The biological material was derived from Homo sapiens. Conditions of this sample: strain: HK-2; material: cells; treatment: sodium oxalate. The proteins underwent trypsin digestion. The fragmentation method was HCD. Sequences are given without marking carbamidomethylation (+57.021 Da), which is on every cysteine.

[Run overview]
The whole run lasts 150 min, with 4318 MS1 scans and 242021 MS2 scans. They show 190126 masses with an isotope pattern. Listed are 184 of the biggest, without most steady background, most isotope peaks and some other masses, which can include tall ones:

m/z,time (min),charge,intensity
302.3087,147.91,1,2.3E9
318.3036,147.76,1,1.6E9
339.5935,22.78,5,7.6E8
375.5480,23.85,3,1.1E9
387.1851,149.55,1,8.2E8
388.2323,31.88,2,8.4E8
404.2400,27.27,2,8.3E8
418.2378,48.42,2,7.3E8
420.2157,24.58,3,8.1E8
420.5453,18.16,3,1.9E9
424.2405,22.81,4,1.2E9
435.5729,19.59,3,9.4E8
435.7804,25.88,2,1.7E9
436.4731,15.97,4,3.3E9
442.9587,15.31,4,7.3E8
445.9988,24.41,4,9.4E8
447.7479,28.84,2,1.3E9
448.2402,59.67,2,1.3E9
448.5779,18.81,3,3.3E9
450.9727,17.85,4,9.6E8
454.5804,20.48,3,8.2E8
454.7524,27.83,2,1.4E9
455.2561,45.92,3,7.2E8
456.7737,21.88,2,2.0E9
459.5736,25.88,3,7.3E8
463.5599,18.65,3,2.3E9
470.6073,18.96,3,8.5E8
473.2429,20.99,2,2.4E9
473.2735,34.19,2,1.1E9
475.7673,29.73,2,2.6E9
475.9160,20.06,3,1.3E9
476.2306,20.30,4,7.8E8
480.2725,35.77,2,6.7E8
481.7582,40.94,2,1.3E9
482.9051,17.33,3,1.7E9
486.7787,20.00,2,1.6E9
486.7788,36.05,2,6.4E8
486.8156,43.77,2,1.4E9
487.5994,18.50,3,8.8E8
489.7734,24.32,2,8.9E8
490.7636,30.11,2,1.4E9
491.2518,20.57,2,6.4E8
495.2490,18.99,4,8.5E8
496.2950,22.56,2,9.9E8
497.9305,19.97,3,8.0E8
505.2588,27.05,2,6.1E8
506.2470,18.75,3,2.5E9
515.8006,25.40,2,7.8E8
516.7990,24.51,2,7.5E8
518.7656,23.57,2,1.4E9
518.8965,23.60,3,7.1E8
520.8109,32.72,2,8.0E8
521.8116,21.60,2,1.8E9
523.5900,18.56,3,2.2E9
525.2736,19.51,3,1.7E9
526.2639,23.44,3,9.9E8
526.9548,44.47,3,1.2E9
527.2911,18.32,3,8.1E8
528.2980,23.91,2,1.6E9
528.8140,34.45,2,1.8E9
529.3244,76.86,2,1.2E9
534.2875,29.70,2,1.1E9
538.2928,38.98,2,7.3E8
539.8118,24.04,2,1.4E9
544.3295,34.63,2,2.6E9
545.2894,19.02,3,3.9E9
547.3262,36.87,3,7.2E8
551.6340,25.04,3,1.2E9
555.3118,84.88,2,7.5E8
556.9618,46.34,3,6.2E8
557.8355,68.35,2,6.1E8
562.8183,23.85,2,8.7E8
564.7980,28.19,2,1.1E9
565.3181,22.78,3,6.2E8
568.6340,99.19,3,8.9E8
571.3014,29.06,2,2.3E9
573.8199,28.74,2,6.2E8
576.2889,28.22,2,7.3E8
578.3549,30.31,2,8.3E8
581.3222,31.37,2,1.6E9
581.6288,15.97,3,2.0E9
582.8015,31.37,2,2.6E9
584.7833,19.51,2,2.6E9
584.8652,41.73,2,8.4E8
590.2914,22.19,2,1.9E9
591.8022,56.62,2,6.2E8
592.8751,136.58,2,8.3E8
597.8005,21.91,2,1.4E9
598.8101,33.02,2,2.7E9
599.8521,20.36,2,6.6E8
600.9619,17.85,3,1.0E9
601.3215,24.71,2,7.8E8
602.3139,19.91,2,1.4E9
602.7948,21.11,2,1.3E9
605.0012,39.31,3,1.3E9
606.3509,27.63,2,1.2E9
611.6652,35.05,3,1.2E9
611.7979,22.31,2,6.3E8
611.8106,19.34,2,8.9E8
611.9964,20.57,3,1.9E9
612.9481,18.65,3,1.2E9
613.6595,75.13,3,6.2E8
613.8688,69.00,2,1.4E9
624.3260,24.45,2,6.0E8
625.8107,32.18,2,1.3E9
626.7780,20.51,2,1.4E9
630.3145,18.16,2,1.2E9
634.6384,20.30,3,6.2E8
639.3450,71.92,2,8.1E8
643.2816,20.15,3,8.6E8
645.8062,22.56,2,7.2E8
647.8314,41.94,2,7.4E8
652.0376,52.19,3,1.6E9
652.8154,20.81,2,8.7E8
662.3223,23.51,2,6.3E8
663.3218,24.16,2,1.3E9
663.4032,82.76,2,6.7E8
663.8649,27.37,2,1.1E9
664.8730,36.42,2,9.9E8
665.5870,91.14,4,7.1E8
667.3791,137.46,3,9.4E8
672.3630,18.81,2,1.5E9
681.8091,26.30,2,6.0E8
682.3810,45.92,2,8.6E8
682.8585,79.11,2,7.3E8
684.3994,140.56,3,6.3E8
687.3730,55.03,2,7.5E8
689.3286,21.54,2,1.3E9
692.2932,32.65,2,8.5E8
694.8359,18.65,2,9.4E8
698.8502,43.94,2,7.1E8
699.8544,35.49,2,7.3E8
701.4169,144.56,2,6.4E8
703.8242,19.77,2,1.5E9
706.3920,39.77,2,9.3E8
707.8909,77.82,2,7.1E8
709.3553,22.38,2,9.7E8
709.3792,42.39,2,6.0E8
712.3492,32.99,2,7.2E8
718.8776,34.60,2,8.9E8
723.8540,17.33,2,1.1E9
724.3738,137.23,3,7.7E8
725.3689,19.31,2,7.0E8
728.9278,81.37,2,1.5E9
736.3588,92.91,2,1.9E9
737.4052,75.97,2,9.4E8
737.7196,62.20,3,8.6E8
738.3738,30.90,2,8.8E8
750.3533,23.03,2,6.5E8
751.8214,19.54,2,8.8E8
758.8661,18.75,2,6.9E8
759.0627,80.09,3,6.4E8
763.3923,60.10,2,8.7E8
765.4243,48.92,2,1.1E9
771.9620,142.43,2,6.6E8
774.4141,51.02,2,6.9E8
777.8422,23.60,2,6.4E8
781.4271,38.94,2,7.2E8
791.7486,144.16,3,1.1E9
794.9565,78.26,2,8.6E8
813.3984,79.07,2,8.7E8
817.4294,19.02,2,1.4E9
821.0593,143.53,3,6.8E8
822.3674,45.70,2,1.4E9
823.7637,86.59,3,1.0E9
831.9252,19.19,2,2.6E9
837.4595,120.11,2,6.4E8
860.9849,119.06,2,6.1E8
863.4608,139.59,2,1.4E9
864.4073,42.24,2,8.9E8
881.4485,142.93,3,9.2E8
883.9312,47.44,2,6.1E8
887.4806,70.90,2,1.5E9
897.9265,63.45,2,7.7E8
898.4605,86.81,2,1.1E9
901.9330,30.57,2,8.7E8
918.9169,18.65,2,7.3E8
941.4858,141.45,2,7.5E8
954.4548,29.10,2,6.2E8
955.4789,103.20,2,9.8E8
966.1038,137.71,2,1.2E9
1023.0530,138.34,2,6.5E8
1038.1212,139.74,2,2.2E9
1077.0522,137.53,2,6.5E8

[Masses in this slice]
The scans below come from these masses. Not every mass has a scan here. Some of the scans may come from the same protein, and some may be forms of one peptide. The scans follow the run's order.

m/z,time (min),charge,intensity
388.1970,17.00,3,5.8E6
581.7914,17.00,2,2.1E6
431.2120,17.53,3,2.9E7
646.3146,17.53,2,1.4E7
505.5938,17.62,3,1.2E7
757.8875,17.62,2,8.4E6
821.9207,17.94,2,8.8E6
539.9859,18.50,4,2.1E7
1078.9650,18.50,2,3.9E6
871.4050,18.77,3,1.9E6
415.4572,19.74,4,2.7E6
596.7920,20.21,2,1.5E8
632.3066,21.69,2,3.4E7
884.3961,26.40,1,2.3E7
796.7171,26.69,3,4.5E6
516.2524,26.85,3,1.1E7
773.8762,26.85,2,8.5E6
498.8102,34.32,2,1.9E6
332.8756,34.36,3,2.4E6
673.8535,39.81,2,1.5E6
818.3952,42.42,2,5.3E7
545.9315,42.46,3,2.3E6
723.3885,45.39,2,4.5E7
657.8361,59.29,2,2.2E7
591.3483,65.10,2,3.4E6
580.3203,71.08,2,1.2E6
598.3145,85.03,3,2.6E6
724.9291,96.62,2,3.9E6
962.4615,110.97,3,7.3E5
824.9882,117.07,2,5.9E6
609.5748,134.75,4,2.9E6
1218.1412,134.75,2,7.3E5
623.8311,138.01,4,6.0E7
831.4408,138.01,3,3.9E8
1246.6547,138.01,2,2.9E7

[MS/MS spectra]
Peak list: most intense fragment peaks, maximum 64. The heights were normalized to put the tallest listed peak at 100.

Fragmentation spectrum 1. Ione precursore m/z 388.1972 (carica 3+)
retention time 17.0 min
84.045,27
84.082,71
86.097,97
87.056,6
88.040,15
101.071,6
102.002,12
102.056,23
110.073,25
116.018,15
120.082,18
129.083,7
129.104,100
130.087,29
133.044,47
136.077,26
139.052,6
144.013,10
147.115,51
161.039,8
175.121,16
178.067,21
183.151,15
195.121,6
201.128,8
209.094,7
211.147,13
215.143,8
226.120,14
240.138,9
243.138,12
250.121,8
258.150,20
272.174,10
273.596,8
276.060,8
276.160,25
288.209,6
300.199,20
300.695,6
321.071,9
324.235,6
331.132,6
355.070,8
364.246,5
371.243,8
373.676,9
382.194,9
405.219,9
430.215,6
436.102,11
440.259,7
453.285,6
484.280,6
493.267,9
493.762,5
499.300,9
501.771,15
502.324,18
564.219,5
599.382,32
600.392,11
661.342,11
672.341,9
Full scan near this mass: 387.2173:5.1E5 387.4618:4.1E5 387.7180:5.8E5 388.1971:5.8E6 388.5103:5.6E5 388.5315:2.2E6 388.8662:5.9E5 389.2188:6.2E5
Assigned peaks: 84.045: imm. E-H2O | 84.082: imm. K-NH3 | 86.097: imm. L/I | 88.040: imm. D | 102.056: imm. E | 129.104: y1-H2O | 130.087: y1-NH3 | 133.044: a1 | 147.115: y1 | 195.121: y3++ | 258.150: y2-H2O | 273.596: b4-H2O++ | 276.160: y2 | 300.199: y5++ | 321.071: b2 | 331.132: b5++ | 364.246: y6++ | 382.194: p-H2O+++ | 436.102: b3 | 493.267: y8-NH3++ | 501.771: y8++ | 502.324: y4 | 599.382: y5
First choice: CCDKPLLEK
Certainty: near certain, 99%
Source protein: Albumin (ALB, P02769, Bos taurus), a common contaminant

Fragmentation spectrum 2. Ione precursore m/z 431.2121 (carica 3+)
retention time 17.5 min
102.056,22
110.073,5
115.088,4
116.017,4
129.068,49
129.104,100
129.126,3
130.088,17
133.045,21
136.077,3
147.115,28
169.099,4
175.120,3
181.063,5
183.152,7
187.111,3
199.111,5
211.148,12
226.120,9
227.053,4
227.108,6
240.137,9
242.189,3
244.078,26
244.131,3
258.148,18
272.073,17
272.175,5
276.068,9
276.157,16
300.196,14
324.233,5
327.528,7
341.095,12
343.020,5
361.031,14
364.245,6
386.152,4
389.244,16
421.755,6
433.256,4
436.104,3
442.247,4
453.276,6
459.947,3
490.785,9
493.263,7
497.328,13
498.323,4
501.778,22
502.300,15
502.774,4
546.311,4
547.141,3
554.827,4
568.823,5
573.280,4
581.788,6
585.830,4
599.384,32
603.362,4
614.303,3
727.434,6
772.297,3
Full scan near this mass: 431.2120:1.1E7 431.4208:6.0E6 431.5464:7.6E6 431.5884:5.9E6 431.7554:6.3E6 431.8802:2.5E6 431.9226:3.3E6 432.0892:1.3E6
Against scan 1, the neutral mass is about 129.04 Da heavier. Recurring here: that scan's y1, y2, y5, y5++, y6++ and y8++.
Assigned peaks: 102.056: a1 | 129.104: y1-H2O | 130.088: y1-NH3 | 133.045: imm. C(cam) | 147.115: y1 | 258.148: y2-H2O | 272.073: b2-H2O | 276.157: y2 | 300.196: y5++ | 324.233: internal-PLL | 364.245: y6++ | 389.244: y3 | 421.755: y7++ | 436.104: internal-CCD | 453.276: internal-PLLE | 493.263: y8-NH3++ | 501.778: y8++ | 547.141: b4-H2O | 573.280: y9-NH3++ | 581.788: y9++ | 599.384: y5 | 772.297: b6-H2O
First choice: ECCDKPLLEK
Certainty: near certain, 99%
Source protein: Albumin (ALB, P02769, Bos taurus), a common contaminant

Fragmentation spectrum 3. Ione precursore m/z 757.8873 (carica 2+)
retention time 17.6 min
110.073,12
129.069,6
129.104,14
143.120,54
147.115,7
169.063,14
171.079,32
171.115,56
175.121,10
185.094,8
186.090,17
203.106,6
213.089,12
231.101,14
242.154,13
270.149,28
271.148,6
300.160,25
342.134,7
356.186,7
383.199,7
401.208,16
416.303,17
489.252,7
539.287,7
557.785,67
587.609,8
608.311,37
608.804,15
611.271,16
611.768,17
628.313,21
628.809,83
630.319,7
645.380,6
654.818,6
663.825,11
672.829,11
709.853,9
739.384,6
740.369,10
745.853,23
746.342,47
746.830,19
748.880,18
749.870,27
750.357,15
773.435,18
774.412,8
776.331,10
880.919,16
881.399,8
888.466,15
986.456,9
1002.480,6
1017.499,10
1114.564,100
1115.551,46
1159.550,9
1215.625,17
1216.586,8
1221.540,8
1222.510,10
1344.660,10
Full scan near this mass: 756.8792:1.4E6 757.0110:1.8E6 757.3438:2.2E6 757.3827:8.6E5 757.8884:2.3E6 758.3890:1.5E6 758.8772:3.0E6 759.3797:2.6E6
Assigned peaks: 129.104: y1-H2O | 143.120: a2 | 147.115: y1 | 171.115: b2 | 203.106: internal-ET-CO | 213.089: internal-ET-H2O | 231.101: internal-ET | 300.160: b3 | 342.134: internal-PED | 383.199: b4-H2O | 401.208: b4 | 416.303: y3 | 557.785: y9++ | 608.311: y10++ | 645.380: y5 | 663.825: y11-H2O++ | 672.829: y11++ | 748.880: p-H2O++ | 773.435: y6 | 888.466: y7 | 1017.499: y8 | 1114.564: y9 | 1215.625: y10 | 1344.660: y11
First choice: GIETPEDQNDLRK
Certainty: near certain, 99%
Source protein: Splicing factor 1 (SF1, Q15637)

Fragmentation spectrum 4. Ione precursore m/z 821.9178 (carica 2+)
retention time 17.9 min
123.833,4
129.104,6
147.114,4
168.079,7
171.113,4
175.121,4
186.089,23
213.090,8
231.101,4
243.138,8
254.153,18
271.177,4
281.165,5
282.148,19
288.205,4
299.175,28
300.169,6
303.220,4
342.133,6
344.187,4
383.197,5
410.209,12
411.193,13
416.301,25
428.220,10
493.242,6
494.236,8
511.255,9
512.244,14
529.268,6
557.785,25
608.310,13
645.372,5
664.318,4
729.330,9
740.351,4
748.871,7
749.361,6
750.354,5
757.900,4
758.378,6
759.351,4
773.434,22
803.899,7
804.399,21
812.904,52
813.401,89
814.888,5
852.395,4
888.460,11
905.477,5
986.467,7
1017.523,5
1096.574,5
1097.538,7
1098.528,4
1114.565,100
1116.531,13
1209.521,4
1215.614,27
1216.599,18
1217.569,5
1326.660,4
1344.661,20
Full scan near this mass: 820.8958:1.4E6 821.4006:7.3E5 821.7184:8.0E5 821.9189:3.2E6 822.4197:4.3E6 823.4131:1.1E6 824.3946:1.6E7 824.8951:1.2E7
Relative to scan 3, this peptide measures about 128.06 Da heavier. The peaks in common include scan 3's y5, y6, y7, y9, y9++, y10, y10++ and y11. Moved by the same mass: scan 3's b2 to 299.175 (b3 here), b3 to 428.220 (b4 here), b4 to 529.268 (b5 here).
Assigned peaks: 129.104: y1-H2O | 147.114: y1 | 168.079: b2-H2O | 171.113: internal-GI | 186.089: b2 | 213.090: internal-ET-H2O | 231.101: internal-ET | 243.138: internal-IE | 271.177: a3 | 281.165: b3-H2O | 282.148: b3-NH3 | 299.175: b3 | 303.220: y2 | 342.133: internal-PED | 344.187: internal-IET | 410.209: b4-H2O | 411.193: b4-NH3 | 416.301: y3 | 428.220: b4 | 511.255: b5-H2O | 512.244: b5-NH3 | 529.268: b5 | 557.785: y9++ | 608.310: y10++ | 645.372: y5 | 664.318: y11-NH3++ | 740.351: b13-NH3++ | 748.871: y13-H2O++ | 773.434: y6 | 812.904: p-H2O++ | 813.401: p-NH3++ | 852.395: b8-H2O | 888.460: y7 | 1017.523: y8 | 1097.538: y9-NH3 | 1114.565: y9 | 1209.521: b11-H2O | 1215.614: y10 | 1326.660: y11-H2O | 1344.661: y11
First choice: QGIETPEDQNDLRK
Certainty: near certain, 99%
Source protein: Splicing factor 1 (SF1, Q15637)

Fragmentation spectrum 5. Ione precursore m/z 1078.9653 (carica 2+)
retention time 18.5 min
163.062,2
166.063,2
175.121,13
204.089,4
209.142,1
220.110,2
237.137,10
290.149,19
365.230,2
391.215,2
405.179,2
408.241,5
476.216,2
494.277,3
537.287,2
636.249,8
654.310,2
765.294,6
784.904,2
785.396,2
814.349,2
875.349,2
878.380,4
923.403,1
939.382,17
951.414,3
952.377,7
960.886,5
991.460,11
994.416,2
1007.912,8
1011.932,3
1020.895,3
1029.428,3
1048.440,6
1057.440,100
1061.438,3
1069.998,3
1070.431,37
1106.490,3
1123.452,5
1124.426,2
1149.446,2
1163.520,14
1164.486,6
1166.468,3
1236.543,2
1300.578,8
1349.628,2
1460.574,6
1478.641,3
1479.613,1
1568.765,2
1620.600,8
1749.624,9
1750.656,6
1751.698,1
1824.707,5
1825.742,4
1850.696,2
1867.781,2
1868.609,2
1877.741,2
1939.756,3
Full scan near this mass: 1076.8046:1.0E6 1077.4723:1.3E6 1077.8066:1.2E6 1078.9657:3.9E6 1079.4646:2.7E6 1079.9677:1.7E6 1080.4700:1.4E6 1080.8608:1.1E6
Assigned peaks: 175.121: y1 | 209.142: a2 | 237.137: b2 | 290.149: y2 | 391.215: b3-NH3 | 405.179: y3 | 408.241: b3 | 476.216: y4 | 537.287: b4 | 636.249: y5 | 765.294: y6 | 875.349: y14++ | 878.380: y7 | 952.377: y15-NH3++ | 960.886: y15++ | 991.460: y8 | 994.416: b7 | 1029.428: y16++ | 1106.490: y9 | 1149.446: b9-NH3 | 1163.520: y10 | 1166.468: b9 | 1300.578: y11 | 1867.781: b15
First choice: VHK[+43.0058]ECCHGDLLECADDR
Certainty: very likely, 90%
Source protein: Albumin (ALB, P02769, Bos taurus), a common contaminant

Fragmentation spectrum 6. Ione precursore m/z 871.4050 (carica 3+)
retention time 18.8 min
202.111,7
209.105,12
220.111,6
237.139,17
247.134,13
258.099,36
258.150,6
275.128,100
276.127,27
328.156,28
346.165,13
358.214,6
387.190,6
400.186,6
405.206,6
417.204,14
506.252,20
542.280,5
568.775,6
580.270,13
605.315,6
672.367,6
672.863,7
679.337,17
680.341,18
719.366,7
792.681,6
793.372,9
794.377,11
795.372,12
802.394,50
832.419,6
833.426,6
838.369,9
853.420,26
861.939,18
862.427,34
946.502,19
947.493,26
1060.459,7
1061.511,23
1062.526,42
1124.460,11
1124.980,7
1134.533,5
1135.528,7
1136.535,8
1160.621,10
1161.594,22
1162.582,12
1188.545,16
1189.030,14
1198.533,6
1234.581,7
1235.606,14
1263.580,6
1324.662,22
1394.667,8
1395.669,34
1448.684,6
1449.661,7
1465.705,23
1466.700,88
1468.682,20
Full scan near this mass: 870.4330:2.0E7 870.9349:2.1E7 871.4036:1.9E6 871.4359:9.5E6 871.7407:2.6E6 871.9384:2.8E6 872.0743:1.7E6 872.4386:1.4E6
Assigned peaks: 237.139: b2 | 794.377: y14-NH3++ | 1134.533: y10 | 1135.528: y10 M+1 | 1136.535: y10 M+2 | 1188.545: y20++ | 1189.030: b20-H2O++ | 1263.580: y11
First choice: VHKECCHGDLLECADDRADLAK
Certainty: toss-up, 60%
Not ruled out: something unlisted [toss-up, 40%]
Source protein: Albumin (ALB, P02769, Bos taurus), a common contaminant, if the peptide is right

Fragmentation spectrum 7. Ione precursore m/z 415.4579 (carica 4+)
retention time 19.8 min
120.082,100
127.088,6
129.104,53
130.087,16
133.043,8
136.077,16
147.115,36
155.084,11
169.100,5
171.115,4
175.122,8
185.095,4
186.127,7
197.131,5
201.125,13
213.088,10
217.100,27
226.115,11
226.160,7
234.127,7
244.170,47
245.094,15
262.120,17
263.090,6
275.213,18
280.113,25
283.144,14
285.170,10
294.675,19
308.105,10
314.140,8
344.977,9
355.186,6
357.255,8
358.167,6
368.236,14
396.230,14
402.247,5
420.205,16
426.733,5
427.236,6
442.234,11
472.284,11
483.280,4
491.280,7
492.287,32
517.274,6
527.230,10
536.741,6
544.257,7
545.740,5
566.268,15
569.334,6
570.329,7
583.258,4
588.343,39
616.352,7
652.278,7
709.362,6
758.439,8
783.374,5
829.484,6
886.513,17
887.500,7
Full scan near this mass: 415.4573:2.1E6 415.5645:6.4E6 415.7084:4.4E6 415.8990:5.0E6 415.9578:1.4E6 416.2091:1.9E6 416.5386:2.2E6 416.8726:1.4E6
Assigned peaks: 120.082: imm. F | 129.104: y1-H2O | 130.087: y1-NH3 | 133.043: a1 | 147.115: y1 | 244.170: y2 | 280.113: a2 | 285.170: y5++ | 308.105: b2 | 314.140: b5-H2O++ | 357.255: y3 | 472.284: y4 | 536.741: b9-H2O++ | 545.740: b9++ | 569.334: y5
First choice: CFLSHKDDSPDLPK
Certainty: very likely, 90%
Source protein: Albumin (ALB, P02769, Bos taurus), a common contaminant

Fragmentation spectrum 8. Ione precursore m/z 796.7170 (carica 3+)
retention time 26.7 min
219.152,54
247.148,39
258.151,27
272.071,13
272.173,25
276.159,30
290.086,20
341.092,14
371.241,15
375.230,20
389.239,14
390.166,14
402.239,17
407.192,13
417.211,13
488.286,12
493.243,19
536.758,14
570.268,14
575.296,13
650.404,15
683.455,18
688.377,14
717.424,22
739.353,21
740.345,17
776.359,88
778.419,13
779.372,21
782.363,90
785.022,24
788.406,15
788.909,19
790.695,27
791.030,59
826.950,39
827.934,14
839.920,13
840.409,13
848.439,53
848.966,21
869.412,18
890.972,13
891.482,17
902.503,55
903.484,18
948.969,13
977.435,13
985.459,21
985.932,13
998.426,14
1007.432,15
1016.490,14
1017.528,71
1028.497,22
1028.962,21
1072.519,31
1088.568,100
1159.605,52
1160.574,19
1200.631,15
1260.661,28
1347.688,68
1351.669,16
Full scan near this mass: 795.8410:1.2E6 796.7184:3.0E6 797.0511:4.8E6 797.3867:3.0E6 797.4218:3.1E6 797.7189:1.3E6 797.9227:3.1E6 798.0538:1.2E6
Assigned peaks: no ion series assigned
First choice: no reliable match

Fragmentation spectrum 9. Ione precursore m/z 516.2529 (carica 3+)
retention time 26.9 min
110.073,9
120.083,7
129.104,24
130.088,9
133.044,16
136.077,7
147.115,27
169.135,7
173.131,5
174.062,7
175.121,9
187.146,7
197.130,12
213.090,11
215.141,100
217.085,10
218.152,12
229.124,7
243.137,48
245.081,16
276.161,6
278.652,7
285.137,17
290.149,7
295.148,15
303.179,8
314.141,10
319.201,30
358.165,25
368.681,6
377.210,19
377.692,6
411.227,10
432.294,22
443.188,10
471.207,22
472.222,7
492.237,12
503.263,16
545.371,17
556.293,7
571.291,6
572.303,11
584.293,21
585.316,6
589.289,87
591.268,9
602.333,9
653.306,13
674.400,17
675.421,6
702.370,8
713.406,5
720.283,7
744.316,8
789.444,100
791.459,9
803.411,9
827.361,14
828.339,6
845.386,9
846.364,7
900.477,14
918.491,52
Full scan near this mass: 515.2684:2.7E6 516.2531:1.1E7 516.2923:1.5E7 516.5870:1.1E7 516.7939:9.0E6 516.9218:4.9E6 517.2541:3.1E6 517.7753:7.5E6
Assigned peaks: 110.073: imm. H | 120.083: imm. F | 129.104: y1-H2O | 130.088: y1-NH3 | 133.044: imm. C(cam) | 147.115: y1 | 276.161: y2 | 285.137: b2 | 295.148: y5++ | 314.141: internal-PDT | 377.210: y3 | 471.207: b4 | 492.237: y4 | 556.293: a5 | 571.291: y5-H2O | 584.293: b5 | 589.289: y5 | 702.370: y6 | 744.316: b6 | 803.411: y7 | 827.361: b7-H2O | 845.386: b7
First choice: FHADICTLPDTEK
Certainty: near certain, 99%
Source protein: Albumin (ALB, P02769, Bos taurus), a common contaminant

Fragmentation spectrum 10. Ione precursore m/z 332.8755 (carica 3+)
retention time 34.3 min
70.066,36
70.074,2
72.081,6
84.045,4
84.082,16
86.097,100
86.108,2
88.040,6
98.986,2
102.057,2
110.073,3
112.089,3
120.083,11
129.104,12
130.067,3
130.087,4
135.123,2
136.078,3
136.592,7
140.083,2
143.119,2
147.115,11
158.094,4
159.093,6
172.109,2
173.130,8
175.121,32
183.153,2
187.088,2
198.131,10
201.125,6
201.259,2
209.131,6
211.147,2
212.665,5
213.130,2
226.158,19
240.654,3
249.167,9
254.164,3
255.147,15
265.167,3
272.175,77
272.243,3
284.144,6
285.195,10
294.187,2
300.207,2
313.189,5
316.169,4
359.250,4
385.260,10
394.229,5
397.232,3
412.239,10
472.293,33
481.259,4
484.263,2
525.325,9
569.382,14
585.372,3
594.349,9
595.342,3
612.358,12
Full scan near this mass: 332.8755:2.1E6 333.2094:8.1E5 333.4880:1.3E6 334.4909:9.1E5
Assigned peaks: 70.066: imm. P | 84.082: imm. K-NH3 | 86.097: imm. L/I | 112.089: imm. R-NH3 | 136.592: y2++ | 158.094: y1-NH3 | 159.093: imm. W | 173.130: internal-IS-CO | 175.121: y1 | 183.153: internal-LP-CO | 201.125: internal-IS | 209.131: b2-NH3 | 211.147: internal-LP | 226.158: b2 | 254.164: y2-H2O | 255.147: y2-NH3 | 272.175: y2 | 284.144: internal-PW | 385.260: y3 | 394.229: b3-H2O | 412.239: b3 | 472.293: y4 | 484.263: internal-PWIS | 525.325: b4 | 594.349: b5-H2O | 612.358: b5
First choice: KPWISLPR
Certainty: near certain, 99%
Source protein: Small ribosomal subunit protein eS4, X isoform (RPS4X, P62701) (or a close relative)

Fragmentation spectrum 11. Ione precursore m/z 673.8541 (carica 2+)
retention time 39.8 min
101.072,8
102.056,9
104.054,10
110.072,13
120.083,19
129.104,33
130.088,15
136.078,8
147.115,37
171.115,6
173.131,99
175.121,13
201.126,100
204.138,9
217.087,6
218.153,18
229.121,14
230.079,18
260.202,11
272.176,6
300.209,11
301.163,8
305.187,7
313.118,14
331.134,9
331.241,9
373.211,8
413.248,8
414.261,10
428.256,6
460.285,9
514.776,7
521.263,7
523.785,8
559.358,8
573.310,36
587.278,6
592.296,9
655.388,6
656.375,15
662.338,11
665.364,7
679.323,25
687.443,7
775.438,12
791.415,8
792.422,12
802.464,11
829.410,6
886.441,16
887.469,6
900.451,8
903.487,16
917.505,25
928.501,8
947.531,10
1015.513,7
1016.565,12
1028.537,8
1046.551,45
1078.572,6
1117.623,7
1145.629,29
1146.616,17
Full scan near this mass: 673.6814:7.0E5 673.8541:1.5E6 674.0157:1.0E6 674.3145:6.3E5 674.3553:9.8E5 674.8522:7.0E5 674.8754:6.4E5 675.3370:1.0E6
Assigned peaks: 101.072: imm. Q | 102.056: imm. E | 129.104: y1-H2O | 130.088: y1-NH3 | 147.115: y1 | 204.138: y2 | 230.079: b2 | 305.187: y3 | 313.118: b3-H2O | 331.134: b3 | 662.338: y6 | 775.438: y7 | 903.487: y8 | 1016.565: y9 | 1117.623: y10
First choice: NDTIQIDLETGK
Certainty: near certain, 99%
Source protein: Small ribosomal subunit protein eS4, X isoform (RPS4X, P62701)

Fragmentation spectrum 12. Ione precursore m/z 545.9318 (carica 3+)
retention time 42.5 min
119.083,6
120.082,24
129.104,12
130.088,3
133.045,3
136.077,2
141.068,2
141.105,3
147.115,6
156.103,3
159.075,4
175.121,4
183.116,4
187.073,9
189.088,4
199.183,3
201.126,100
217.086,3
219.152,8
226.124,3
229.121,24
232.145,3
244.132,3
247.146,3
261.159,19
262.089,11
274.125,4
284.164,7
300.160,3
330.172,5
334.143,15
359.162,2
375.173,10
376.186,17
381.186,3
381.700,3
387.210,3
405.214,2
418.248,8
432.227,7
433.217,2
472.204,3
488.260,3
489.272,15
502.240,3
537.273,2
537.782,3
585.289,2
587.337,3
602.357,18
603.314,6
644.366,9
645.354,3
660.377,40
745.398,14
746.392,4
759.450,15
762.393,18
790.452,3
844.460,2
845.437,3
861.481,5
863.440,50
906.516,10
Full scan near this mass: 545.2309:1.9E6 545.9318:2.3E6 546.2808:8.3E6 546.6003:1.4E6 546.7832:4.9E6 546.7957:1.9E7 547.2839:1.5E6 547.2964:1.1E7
Assigned peaks: 133.045: imm. C(cam) | 175.121: y1 | 189.088: a2 | 217.086: b2 | 232.145: y2 | 488.260: y10++ | 587.337: y6 | 644.366: y7 | 745.398: y8 | 844.460: y9
First choice: DTGNLCMVTGGANLGR
Certainty: likely, 65%
Not ruled out: something unlisted [long shot, 35%]
Source protein: Small ribosomal subunit protein eS4, X isoform (RPS4X, P62701), if the peptide is right

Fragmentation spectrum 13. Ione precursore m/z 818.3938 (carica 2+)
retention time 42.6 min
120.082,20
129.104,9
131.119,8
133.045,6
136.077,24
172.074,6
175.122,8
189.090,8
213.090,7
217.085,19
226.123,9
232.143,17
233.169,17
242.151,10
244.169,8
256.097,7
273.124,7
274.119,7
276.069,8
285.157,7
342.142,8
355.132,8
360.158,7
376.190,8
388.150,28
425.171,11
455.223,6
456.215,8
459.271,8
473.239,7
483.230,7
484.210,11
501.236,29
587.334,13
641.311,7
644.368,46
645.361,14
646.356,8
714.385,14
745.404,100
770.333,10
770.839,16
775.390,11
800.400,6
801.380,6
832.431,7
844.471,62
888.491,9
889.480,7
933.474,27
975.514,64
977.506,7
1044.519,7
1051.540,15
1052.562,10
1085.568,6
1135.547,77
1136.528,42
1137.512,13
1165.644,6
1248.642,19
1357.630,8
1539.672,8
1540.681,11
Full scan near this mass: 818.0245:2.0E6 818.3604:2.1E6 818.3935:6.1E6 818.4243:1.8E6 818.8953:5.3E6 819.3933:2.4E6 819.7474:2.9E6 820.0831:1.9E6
Assigned peaks: 133.045: imm. C(cam) | 172.074: internal-GN | 175.122: y1 | 189.090: a2 | 217.085: b2 | 232.143: y2 | 256.097: b3-H2O | 273.124: internal-TGN | 285.157: internal-GNL | 360.158: a4 | 388.150: b4 | 459.271: y4 | 473.239: a5 | 483.230: b5-H2O | 484.210: b5-NH3 | 501.236: b5 | 587.334: y6 | 745.404: y8 | 844.471: y9 | 975.514: y10 | 1135.547: y11 | 1248.642: y12
First choice: DTGNLCMVTGGANLGR
Certainty: near certain, 99%
Source protein: Small ribosomal subunit protein eS4, X isoform (RPS4X, P62701)

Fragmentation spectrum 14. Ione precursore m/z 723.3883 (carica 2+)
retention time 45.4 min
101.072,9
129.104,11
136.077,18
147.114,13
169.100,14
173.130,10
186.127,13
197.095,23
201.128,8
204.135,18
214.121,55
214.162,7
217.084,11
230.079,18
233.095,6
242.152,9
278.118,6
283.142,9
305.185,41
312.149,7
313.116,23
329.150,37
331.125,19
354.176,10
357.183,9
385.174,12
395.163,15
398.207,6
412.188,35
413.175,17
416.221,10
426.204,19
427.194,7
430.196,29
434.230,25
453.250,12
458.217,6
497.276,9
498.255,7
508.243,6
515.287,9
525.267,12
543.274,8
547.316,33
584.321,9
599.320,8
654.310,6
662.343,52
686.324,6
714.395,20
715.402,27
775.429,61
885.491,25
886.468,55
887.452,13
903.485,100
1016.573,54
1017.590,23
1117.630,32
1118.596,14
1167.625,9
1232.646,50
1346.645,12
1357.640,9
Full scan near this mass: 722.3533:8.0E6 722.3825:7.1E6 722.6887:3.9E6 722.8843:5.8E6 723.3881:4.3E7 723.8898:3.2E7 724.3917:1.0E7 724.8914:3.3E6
Compared with scan 11, the neutral mass is about 99.07 Da heavier. Recurring here: scan 11's y1, y2, y3, y6, y7, y8, y9 and y10. Shifted by that mass: scan 11's b2 to 329.150 (b3 here), b3 to 430.196 (b4 here).
Assigned peaks: 101.072: imm. Q | 129.104: y1-H2O | 147.114: y1 | 186.127: a2 | 197.095: b2-NH3 | 204.135: y2 | 214.121: b2 | 217.084: internal-DT | 230.079: internal-ND | 242.152: internal-IQ | 305.185: y3 | 313.116: internal-NDT-H2O | 329.150: b3 | 331.125: internal-NDT | 357.183: internal-QID | 412.188: b4-H2O | 413.175: b4-NH3 | 416.221: y4-H2O | 430.196: b4 | 434.230: y4 | 515.287: a5 | 525.267: b5-H2O | 543.274: b5 | 547.316: y5 | 654.310: b6-NH3 | 662.343: y6 | 775.429: y7 | 885.491: y8-H2O | 886.468: y8-NH3 | 903.485: y8 | 1016.573: y9 | 1117.630: y10 | 1232.646: y11
First choice: VNDTIQIDLETGK
Certainty: near certain, 99%
Source protein: Small ribosomal subunit protein eS4, X isoform (RPS4X, P62701)

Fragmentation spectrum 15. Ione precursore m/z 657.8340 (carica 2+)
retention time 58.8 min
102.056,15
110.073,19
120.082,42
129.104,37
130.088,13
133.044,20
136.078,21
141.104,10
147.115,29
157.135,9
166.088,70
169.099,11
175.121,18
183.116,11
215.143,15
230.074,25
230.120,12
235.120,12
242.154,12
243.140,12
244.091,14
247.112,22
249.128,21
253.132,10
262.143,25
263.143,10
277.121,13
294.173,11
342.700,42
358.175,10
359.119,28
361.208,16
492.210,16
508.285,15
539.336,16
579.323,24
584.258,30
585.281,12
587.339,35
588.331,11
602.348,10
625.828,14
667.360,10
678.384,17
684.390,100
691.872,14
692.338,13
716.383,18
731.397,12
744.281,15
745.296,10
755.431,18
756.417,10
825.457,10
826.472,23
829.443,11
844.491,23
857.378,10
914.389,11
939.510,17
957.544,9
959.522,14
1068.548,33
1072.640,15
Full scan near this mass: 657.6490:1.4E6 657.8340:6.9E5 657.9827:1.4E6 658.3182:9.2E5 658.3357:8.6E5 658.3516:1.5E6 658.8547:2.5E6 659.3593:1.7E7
Assigned peaks: 102.056: imm. E | 120.082: imm. F | 129.104: y1-H2O | 130.088: y1-NH3 | 147.115: y1 | 183.116: b2-CH4SO | 247.112: b2 | 262.143: y2 | 361.208: y3 | 508.285: y4 | 579.323: y5 | 625.828: p-CH4SO++ | 678.384: y6 | 825.457: y7 | 939.510: y8 | 1068.548: y9
First choice: VM[+15.9949]ENFVAFVDK
Certainty: near certain, 99%
Source protein: Albumin (ALB, P02769, Bos taurus), a common contaminant

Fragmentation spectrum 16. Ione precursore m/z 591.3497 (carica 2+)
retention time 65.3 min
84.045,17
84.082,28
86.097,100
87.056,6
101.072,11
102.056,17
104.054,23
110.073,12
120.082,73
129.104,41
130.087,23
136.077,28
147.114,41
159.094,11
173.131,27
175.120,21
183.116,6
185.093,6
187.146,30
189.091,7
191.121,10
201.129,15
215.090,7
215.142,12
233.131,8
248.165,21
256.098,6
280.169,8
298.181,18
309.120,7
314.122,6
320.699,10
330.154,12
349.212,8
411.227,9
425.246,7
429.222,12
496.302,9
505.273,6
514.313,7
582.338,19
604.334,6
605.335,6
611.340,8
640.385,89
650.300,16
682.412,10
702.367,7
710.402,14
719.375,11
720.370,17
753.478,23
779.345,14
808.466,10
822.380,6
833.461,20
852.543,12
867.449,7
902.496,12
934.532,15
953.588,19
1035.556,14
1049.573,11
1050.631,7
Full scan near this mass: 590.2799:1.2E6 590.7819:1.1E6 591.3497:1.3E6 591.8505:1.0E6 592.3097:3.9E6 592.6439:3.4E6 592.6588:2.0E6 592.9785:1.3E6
Assigned peaks: 86.097: imm. L/I | 104.054: imm. M | 175.120: y1 | 280.169: internal-PTV-H2O | 298.181: internal-PTV | 320.699: y6++ | 330.154: b3 | 429.222: b4 | 582.338: p-H2O++ | 640.385: y6 | 753.478: y7 | 852.543: y8 | 953.588: y9 | 1050.631: y10
First choice: MPTVIPPGLTR
Certainty: near certain, 99%
Source protein: Splicing factor 1 (SF1, Q15637)

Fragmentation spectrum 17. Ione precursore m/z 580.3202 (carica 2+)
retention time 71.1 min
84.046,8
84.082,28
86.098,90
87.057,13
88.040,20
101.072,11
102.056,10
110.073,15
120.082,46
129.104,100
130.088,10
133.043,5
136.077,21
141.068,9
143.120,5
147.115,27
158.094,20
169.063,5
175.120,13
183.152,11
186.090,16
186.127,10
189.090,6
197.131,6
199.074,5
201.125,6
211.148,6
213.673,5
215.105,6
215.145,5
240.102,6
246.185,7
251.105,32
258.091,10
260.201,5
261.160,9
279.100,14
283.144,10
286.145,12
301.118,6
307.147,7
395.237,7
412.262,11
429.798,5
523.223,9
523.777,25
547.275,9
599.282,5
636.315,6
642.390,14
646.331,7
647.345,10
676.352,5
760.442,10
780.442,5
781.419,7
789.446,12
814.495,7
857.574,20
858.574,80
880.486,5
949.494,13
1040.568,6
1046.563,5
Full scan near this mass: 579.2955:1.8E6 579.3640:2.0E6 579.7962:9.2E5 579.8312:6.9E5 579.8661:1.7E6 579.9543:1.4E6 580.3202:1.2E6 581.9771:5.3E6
Assigned peaks: 84.046: imm. E-H2O | 84.082: imm. K-NH3 | 86.098: imm. L/I | 102.056: imm. E | 120.082: imm. F | 129.104: y1-H2O | 130.088: y1-NH3 | 133.043: imm. C(cam) | 147.115: y1 | 183.152: a2 | 211.148: b2 | 246.185: y2 | 395.237: y7++ | 523.777: y9++ | 642.390: y6 | 949.494: y8
First choice: LPCFPEGLVK
Certainty: very likely, 90%
Source protein: RRP12-like protein (RRP12, Q5JTH9)

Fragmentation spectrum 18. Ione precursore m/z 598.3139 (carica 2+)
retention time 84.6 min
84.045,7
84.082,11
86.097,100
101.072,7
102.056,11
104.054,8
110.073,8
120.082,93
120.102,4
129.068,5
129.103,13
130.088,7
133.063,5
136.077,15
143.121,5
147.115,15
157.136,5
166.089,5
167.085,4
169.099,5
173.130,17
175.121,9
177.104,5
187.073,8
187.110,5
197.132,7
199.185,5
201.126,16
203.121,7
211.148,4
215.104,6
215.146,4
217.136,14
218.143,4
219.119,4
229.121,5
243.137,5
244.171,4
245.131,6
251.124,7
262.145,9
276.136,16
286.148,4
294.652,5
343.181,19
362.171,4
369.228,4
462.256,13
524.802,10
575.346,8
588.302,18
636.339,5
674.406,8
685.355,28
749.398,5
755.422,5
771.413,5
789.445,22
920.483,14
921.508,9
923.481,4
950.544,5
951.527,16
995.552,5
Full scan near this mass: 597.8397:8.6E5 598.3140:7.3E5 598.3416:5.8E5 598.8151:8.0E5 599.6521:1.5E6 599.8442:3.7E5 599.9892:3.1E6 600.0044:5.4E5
Assigned peaks: 84.082: imm. K-NH3 | 86.097: imm. L/I | 101.072: a2 | 104.054: imm. M | 120.082: imm. F | 129.068: b2 | 129.103: y1-H2O | 130.088: y1-NH3 | 147.115: y1 | 173.130: internal-IS-CO | 187.110: internal-DV-CO | 201.126: internal-IS | 215.104: internal-DV | 229.121: internal-ID | 262.145: y2 | 276.136: b3 | 462.256: y4 | 575.346: y5 | 674.406: y6 | 771.413: y7-H2O | 789.445: y7 | 920.483: y8
First choice: AGFMDVISIDK
Certainty: near certain, 99%
Source protein: Small ribosomal subunit protein eS4, X isoform (RPS4X, P62701)

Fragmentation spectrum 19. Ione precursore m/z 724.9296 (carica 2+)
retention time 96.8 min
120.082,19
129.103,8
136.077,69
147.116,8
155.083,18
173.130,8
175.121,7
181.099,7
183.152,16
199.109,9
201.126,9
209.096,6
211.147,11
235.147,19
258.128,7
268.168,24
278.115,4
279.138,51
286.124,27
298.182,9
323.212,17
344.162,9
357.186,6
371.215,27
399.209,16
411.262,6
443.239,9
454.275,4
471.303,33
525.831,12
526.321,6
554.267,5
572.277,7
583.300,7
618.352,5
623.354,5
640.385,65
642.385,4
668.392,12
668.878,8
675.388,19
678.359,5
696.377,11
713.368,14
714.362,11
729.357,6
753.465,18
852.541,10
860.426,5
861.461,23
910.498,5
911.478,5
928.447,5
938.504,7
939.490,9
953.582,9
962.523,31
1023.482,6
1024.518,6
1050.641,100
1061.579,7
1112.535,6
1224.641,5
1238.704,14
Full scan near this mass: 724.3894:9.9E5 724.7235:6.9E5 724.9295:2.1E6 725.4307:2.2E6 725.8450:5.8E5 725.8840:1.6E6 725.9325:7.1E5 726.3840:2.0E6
Relative to scan 16, this peptide measures about 267.16 Da heavier. The peaks in common include scan 16's y1, y6, y7, y8, y9 and y10. Moved by the same mass: scan 16's b4 to 696.377 (b7 here).
Assigned peaks: 175.121: y1 | 183.152: a2 | 211.147: b2 | 268.168: b3 | 286.124: internal-PGM | 298.182: internal-PTV | 371.215: a4 | 399.209: b4 | 411.262: internal-PTVI | 525.831: y10++ | 583.300: internal-PGMPTV | 623.354: y6-NH3 | 640.385: y6 | 696.377: b7 | 753.465: y7 | 852.541: y8 | 953.582: y9 | 1050.641: y10 | 1238.704: y12
First choice: IPGMPTVIPPGLTR
Certainty: near certain, 99%
Source protein: Splicing factor 1 (SF1, Q15637)

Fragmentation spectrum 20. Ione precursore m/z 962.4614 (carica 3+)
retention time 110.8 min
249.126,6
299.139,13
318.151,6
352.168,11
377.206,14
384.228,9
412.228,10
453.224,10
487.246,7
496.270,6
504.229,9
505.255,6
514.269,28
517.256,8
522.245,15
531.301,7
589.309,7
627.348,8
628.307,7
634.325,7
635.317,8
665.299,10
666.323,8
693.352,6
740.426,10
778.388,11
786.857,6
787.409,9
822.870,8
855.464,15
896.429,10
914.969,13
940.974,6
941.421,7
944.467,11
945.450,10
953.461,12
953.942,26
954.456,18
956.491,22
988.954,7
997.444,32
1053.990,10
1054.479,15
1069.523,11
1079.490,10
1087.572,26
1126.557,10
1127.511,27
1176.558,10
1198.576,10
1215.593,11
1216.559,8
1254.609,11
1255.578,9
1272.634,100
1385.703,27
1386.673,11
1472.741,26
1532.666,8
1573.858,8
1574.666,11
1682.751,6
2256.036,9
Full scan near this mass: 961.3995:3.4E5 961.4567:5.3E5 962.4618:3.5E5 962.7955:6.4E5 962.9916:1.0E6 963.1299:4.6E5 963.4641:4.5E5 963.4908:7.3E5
Assigned peaks: 299.139: internal-PSN | 318.151: b3 | 377.206: y3 | 487.246: y5-H2O | 505.255: y5 | 665.299: y6 | 778.388: y7 | 822.870: y14++ | 953.942: y16++ | 988.954: b17-H2O++ | 997.444: y17++ | 1053.990: y18++ | 1054.479: b18++ | 1126.557: b10 | 1127.511: y19++
First choice: GYPSNIFISFDINCNDHIICAGTEK
Certainty: very likely, 90%
Source protein: WD repeat-containing protein 89 (WDR89, Q96FK6)

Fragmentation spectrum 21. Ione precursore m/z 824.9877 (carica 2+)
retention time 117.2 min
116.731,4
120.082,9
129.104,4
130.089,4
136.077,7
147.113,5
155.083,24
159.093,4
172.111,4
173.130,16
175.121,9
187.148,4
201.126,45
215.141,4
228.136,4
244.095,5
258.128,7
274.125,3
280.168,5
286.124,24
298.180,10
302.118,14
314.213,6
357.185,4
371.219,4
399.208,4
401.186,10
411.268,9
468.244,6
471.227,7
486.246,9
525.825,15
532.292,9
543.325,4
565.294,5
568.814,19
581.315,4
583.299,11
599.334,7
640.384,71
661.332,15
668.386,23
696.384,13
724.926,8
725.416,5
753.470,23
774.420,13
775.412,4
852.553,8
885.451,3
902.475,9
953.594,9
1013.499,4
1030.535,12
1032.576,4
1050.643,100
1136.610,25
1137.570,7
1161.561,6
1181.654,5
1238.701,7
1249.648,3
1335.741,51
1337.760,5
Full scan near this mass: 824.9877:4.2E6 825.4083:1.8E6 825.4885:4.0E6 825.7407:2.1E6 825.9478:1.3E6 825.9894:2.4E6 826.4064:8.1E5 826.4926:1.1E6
Compared with scan 19, the neutral mass is about 200.12 Da heavier. Shared peaks include that scan's y1, y6, y7, y8, y9, y10, y10++ and y12. Shifted by that mass: scan 19's b2 to 411.268 (b4 here), b4 to 599.334 (b6 here).
Assigned peaks: 155.083: internal-PG | 173.130: a2 | 175.121: y1 | 187.148: internal-LT-CO | 201.126: b2 | 215.141: internal-LT | 280.168: internal-PTV-H2O | 286.124: internal-PGM | 298.180: internal-PTV | 314.213: b3 | 399.208: internal-IPGM | 411.268: b4 | 525.825: y10++ | 543.325: y5 | 581.315: b6-H2O | 583.299: internal-PGMPTV | 599.334: b6 | 640.384: y6 | 668.386: y13++ | 696.384: b7 | 724.926: y14++ | 753.470: y7 | 852.553: y8 | 953.594: y9 | 1050.643: y10 | 1238.701: y12 | 1335.741: y13
First choice: TVIPGMPTVIPPGLTR
Certainty: near certain, 99%
Source protein: Splicing factor 1 (SF1, Q15637)
Probably mixed in: INNEIDQLMNQMQQIETQQR, charge 3, m/z 825.41; its peaks: 228.136: b2 | 471.227: b4 | 532.292: y4 | 661.332: y5 | 774.420: y6 | 902.475: y7 | 1030.535: y8

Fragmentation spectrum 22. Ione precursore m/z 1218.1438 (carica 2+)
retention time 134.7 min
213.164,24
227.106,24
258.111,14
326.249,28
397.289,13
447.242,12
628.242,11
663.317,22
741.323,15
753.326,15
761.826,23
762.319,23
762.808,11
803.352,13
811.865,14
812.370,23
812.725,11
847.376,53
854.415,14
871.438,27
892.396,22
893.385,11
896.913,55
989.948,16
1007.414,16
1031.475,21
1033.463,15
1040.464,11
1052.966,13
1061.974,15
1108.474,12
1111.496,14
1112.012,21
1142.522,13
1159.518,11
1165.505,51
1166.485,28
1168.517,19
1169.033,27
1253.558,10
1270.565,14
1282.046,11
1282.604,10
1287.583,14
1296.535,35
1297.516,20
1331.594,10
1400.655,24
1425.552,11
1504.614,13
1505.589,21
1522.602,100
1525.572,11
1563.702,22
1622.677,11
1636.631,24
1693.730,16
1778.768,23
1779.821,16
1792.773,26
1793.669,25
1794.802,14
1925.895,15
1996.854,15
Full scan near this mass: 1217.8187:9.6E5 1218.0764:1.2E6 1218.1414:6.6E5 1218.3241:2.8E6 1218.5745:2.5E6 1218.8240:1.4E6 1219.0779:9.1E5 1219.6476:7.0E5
Assigned peaks: 213.164: b2 | 326.249: b3 | 854.415: y7-NH3 | 871.438: y7 | 989.948: y16-H2O++ | 1031.475: y8 | 1142.522: y9-NH3 | 1159.518: y9 | 1270.565: y10-NH3 | 1287.583: y10 | 1400.655: y11 | 1563.702: y12 | 1925.895: y15
First choice: LVLIAFSQYLQQCPFDEHVK
Certainty: very likely, 90%
Source protein: Albumin (ALB, P02769, Bos taurus), a common contaminant

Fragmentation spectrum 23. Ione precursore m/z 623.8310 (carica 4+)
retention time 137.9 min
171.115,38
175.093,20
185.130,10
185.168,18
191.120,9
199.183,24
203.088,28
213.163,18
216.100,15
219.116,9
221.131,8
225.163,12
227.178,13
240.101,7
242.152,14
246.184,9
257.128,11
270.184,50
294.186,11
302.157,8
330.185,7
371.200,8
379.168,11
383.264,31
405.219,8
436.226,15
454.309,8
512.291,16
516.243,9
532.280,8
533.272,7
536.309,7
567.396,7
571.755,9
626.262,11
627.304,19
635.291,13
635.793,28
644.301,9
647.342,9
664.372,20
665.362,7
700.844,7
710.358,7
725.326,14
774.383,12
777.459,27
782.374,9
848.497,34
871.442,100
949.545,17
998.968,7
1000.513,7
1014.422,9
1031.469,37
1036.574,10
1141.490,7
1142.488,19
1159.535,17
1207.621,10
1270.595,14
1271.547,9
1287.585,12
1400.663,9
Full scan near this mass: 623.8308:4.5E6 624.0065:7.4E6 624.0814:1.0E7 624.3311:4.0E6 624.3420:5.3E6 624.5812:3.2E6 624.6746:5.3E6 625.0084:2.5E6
Compared with scan 22, the neutral mass is about 57.02 Da heavier. Shared peaks include scan 22's y7, y8, y9, y10 and y11. Moved by the same mass: that scan's b2 to 270.184 (b3 here), b3 to 383.264 (b4 here).
Assigned peaks: 171.115: b2 | 185.130: internal-IA | 185.168: internal-LV-CO | 191.120: internal-AF-CO | 199.183: internal-LI-CO | 213.163: internal-LV | 216.100: internal-SQ | 219.116: internal-AF | 227.178: internal-LI | 242.152: internal-LQ | 246.184: y2 | 257.128: internal-QQ | 270.184: b3 | 379.168: internal-SQY | 383.264: b4 | 405.219: internal-QYL | 436.226: y7++ | 512.291: y4 | 516.243: y8++ | 567.396: b6 | 571.755: y9-NH3++ | 626.262: internal-PFDEH | 627.304: y5 | 635.291: y10-H2O++ | 635.793: y10-NH3++ | 644.301: y10++ | 700.844: y11++ | 774.383: y6 | 782.374: y12++ | 871.442: y7 | 998.968: y16++ | 1014.422: y8-NH3 | 1031.469: y8 | 1142.488: y9-NH3 | 1159.535: y9 | 1287.585: y10 | 1400.663: y11
First choice: GLVLIAFSQYLQQCPFDEHVK
Certainty: near certain, 99%
Source protein: Albumin (ALB, P02769, Bos taurus), a common contaminant

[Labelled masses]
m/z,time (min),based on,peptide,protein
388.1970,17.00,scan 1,CCDKPLLEK,"ALB of Bos taurus, a contaminant"
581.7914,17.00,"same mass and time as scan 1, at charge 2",CCDKPLLEK,"ALB of Bos taurus, a contaminant"
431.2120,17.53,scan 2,ECCDKPLLEK,"ALB of Bos taurus, a contaminant"
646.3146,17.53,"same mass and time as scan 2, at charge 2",ECCDKPLLEK,"ALB of Bos taurus, a contaminant"
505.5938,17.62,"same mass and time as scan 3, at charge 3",GIETPEDQNDLRK,SF1
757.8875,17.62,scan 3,GIETPEDQNDLRK,SF1
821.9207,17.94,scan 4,QGIETPEDQNDLRK,SF1
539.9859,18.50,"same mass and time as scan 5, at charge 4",VHK[+43.0058]ECCHGDLLECADDR,"ALB of Bos taurus, a contaminant"
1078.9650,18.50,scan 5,VHK[+43.0058]ECCHGDLLECADDR,"ALB of Bos taurus, a contaminant"
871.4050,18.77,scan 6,VHKECCHGDLLECADDRADLAK (uncertain),"ALB of Bos taurus, a contaminant, if the peptide is right"
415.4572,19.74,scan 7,CFLSHKDDSPDLPK,"ALB of Bos taurus, a contaminant"
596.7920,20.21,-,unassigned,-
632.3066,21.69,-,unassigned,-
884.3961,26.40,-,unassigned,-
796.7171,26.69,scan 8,unassigned,-
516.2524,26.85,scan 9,FHADICTLPDTEK,"ALB of Bos taurus, a contaminant"
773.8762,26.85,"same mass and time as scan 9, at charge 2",FHADICTLPDTEK,"ALB of Bos taurus, a contaminant"
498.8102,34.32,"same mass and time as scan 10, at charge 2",KPWISLPR,RPS4X (or a close relative)
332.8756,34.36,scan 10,KPWISLPR,RPS4X (or a close relative)
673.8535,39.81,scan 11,NDTIQIDLETGK,RPS4X
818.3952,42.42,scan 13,DTGNLCMVTGGANLGR,RPS4X
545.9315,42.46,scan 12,DTGNLCMVTGGANLGR (uncertain),"RPS4X, if the peptide is right"
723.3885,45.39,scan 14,VNDTIQIDLETGK,RPS4X
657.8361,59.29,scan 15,VM[+15.9949]ENFVAFVDK,"ALB of Bos taurus, a contaminant"
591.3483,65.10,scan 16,MPTVIPPGLTR,SF1
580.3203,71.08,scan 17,LPCFPEGLVK,RRP12
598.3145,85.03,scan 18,AGFMDVISIDK,RPS4X
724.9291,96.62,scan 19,IPGMPTVIPPGLTR,SF1
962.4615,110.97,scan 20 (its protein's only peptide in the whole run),GYPSNIFISFDINCNDHIICAGTEK,WDR89 (rests on one peptide)
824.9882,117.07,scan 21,TVIPGMPTVIPPGLTR,SF1
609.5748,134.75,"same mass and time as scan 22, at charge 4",LVLIAFSQYLQQCPFDEHVK,"ALB of Bos taurus, a contaminant"
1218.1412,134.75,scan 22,LVLIAFSQYLQQCPFDEHVK,"ALB of Bos taurus, a contaminant"
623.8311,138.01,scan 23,GLVLIAFSQYLQQCPFDEHVK,"ALB of Bos taurus, a contaminant"
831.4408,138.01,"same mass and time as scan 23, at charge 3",GLVLIAFSQYLQQCPFDEHVK,"ALB of Bos taurus, a contaminant"
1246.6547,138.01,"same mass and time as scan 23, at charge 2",GLVLIAFSQYLQQCPFDEHVK,"ALB of Bos taurus, a contaminant"

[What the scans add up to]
- Scans 1, 2, 5, 7, 9, 15, 22 and 23: 8 peptides of Albumin (ALB, P02769, Bos taurus), a common contaminant. These scans cover residues 45-65, 125-138, 264-280, 300-309, 532-544 and 570-580 of its 607 residues. Scan 6 may belong here too.
- Scans 3, 4, 16, 19 and 21: 5 peptides of Splicing factor 1 (SF1, Q15637). These scans cover residues 31-46 and 228-241 of its 639 residues.
- Scans 10, 11, 13, 14 and 18: 5 peptides of Small ribosomal subunit protein eS4, X isoform (RPS4X, P62701). These scans cover residues 84-94, 156-168, 176-191 and 233-240 of its 263 residues. 1 of the peptides could also come from a close relative. Scan 12 may belong here too.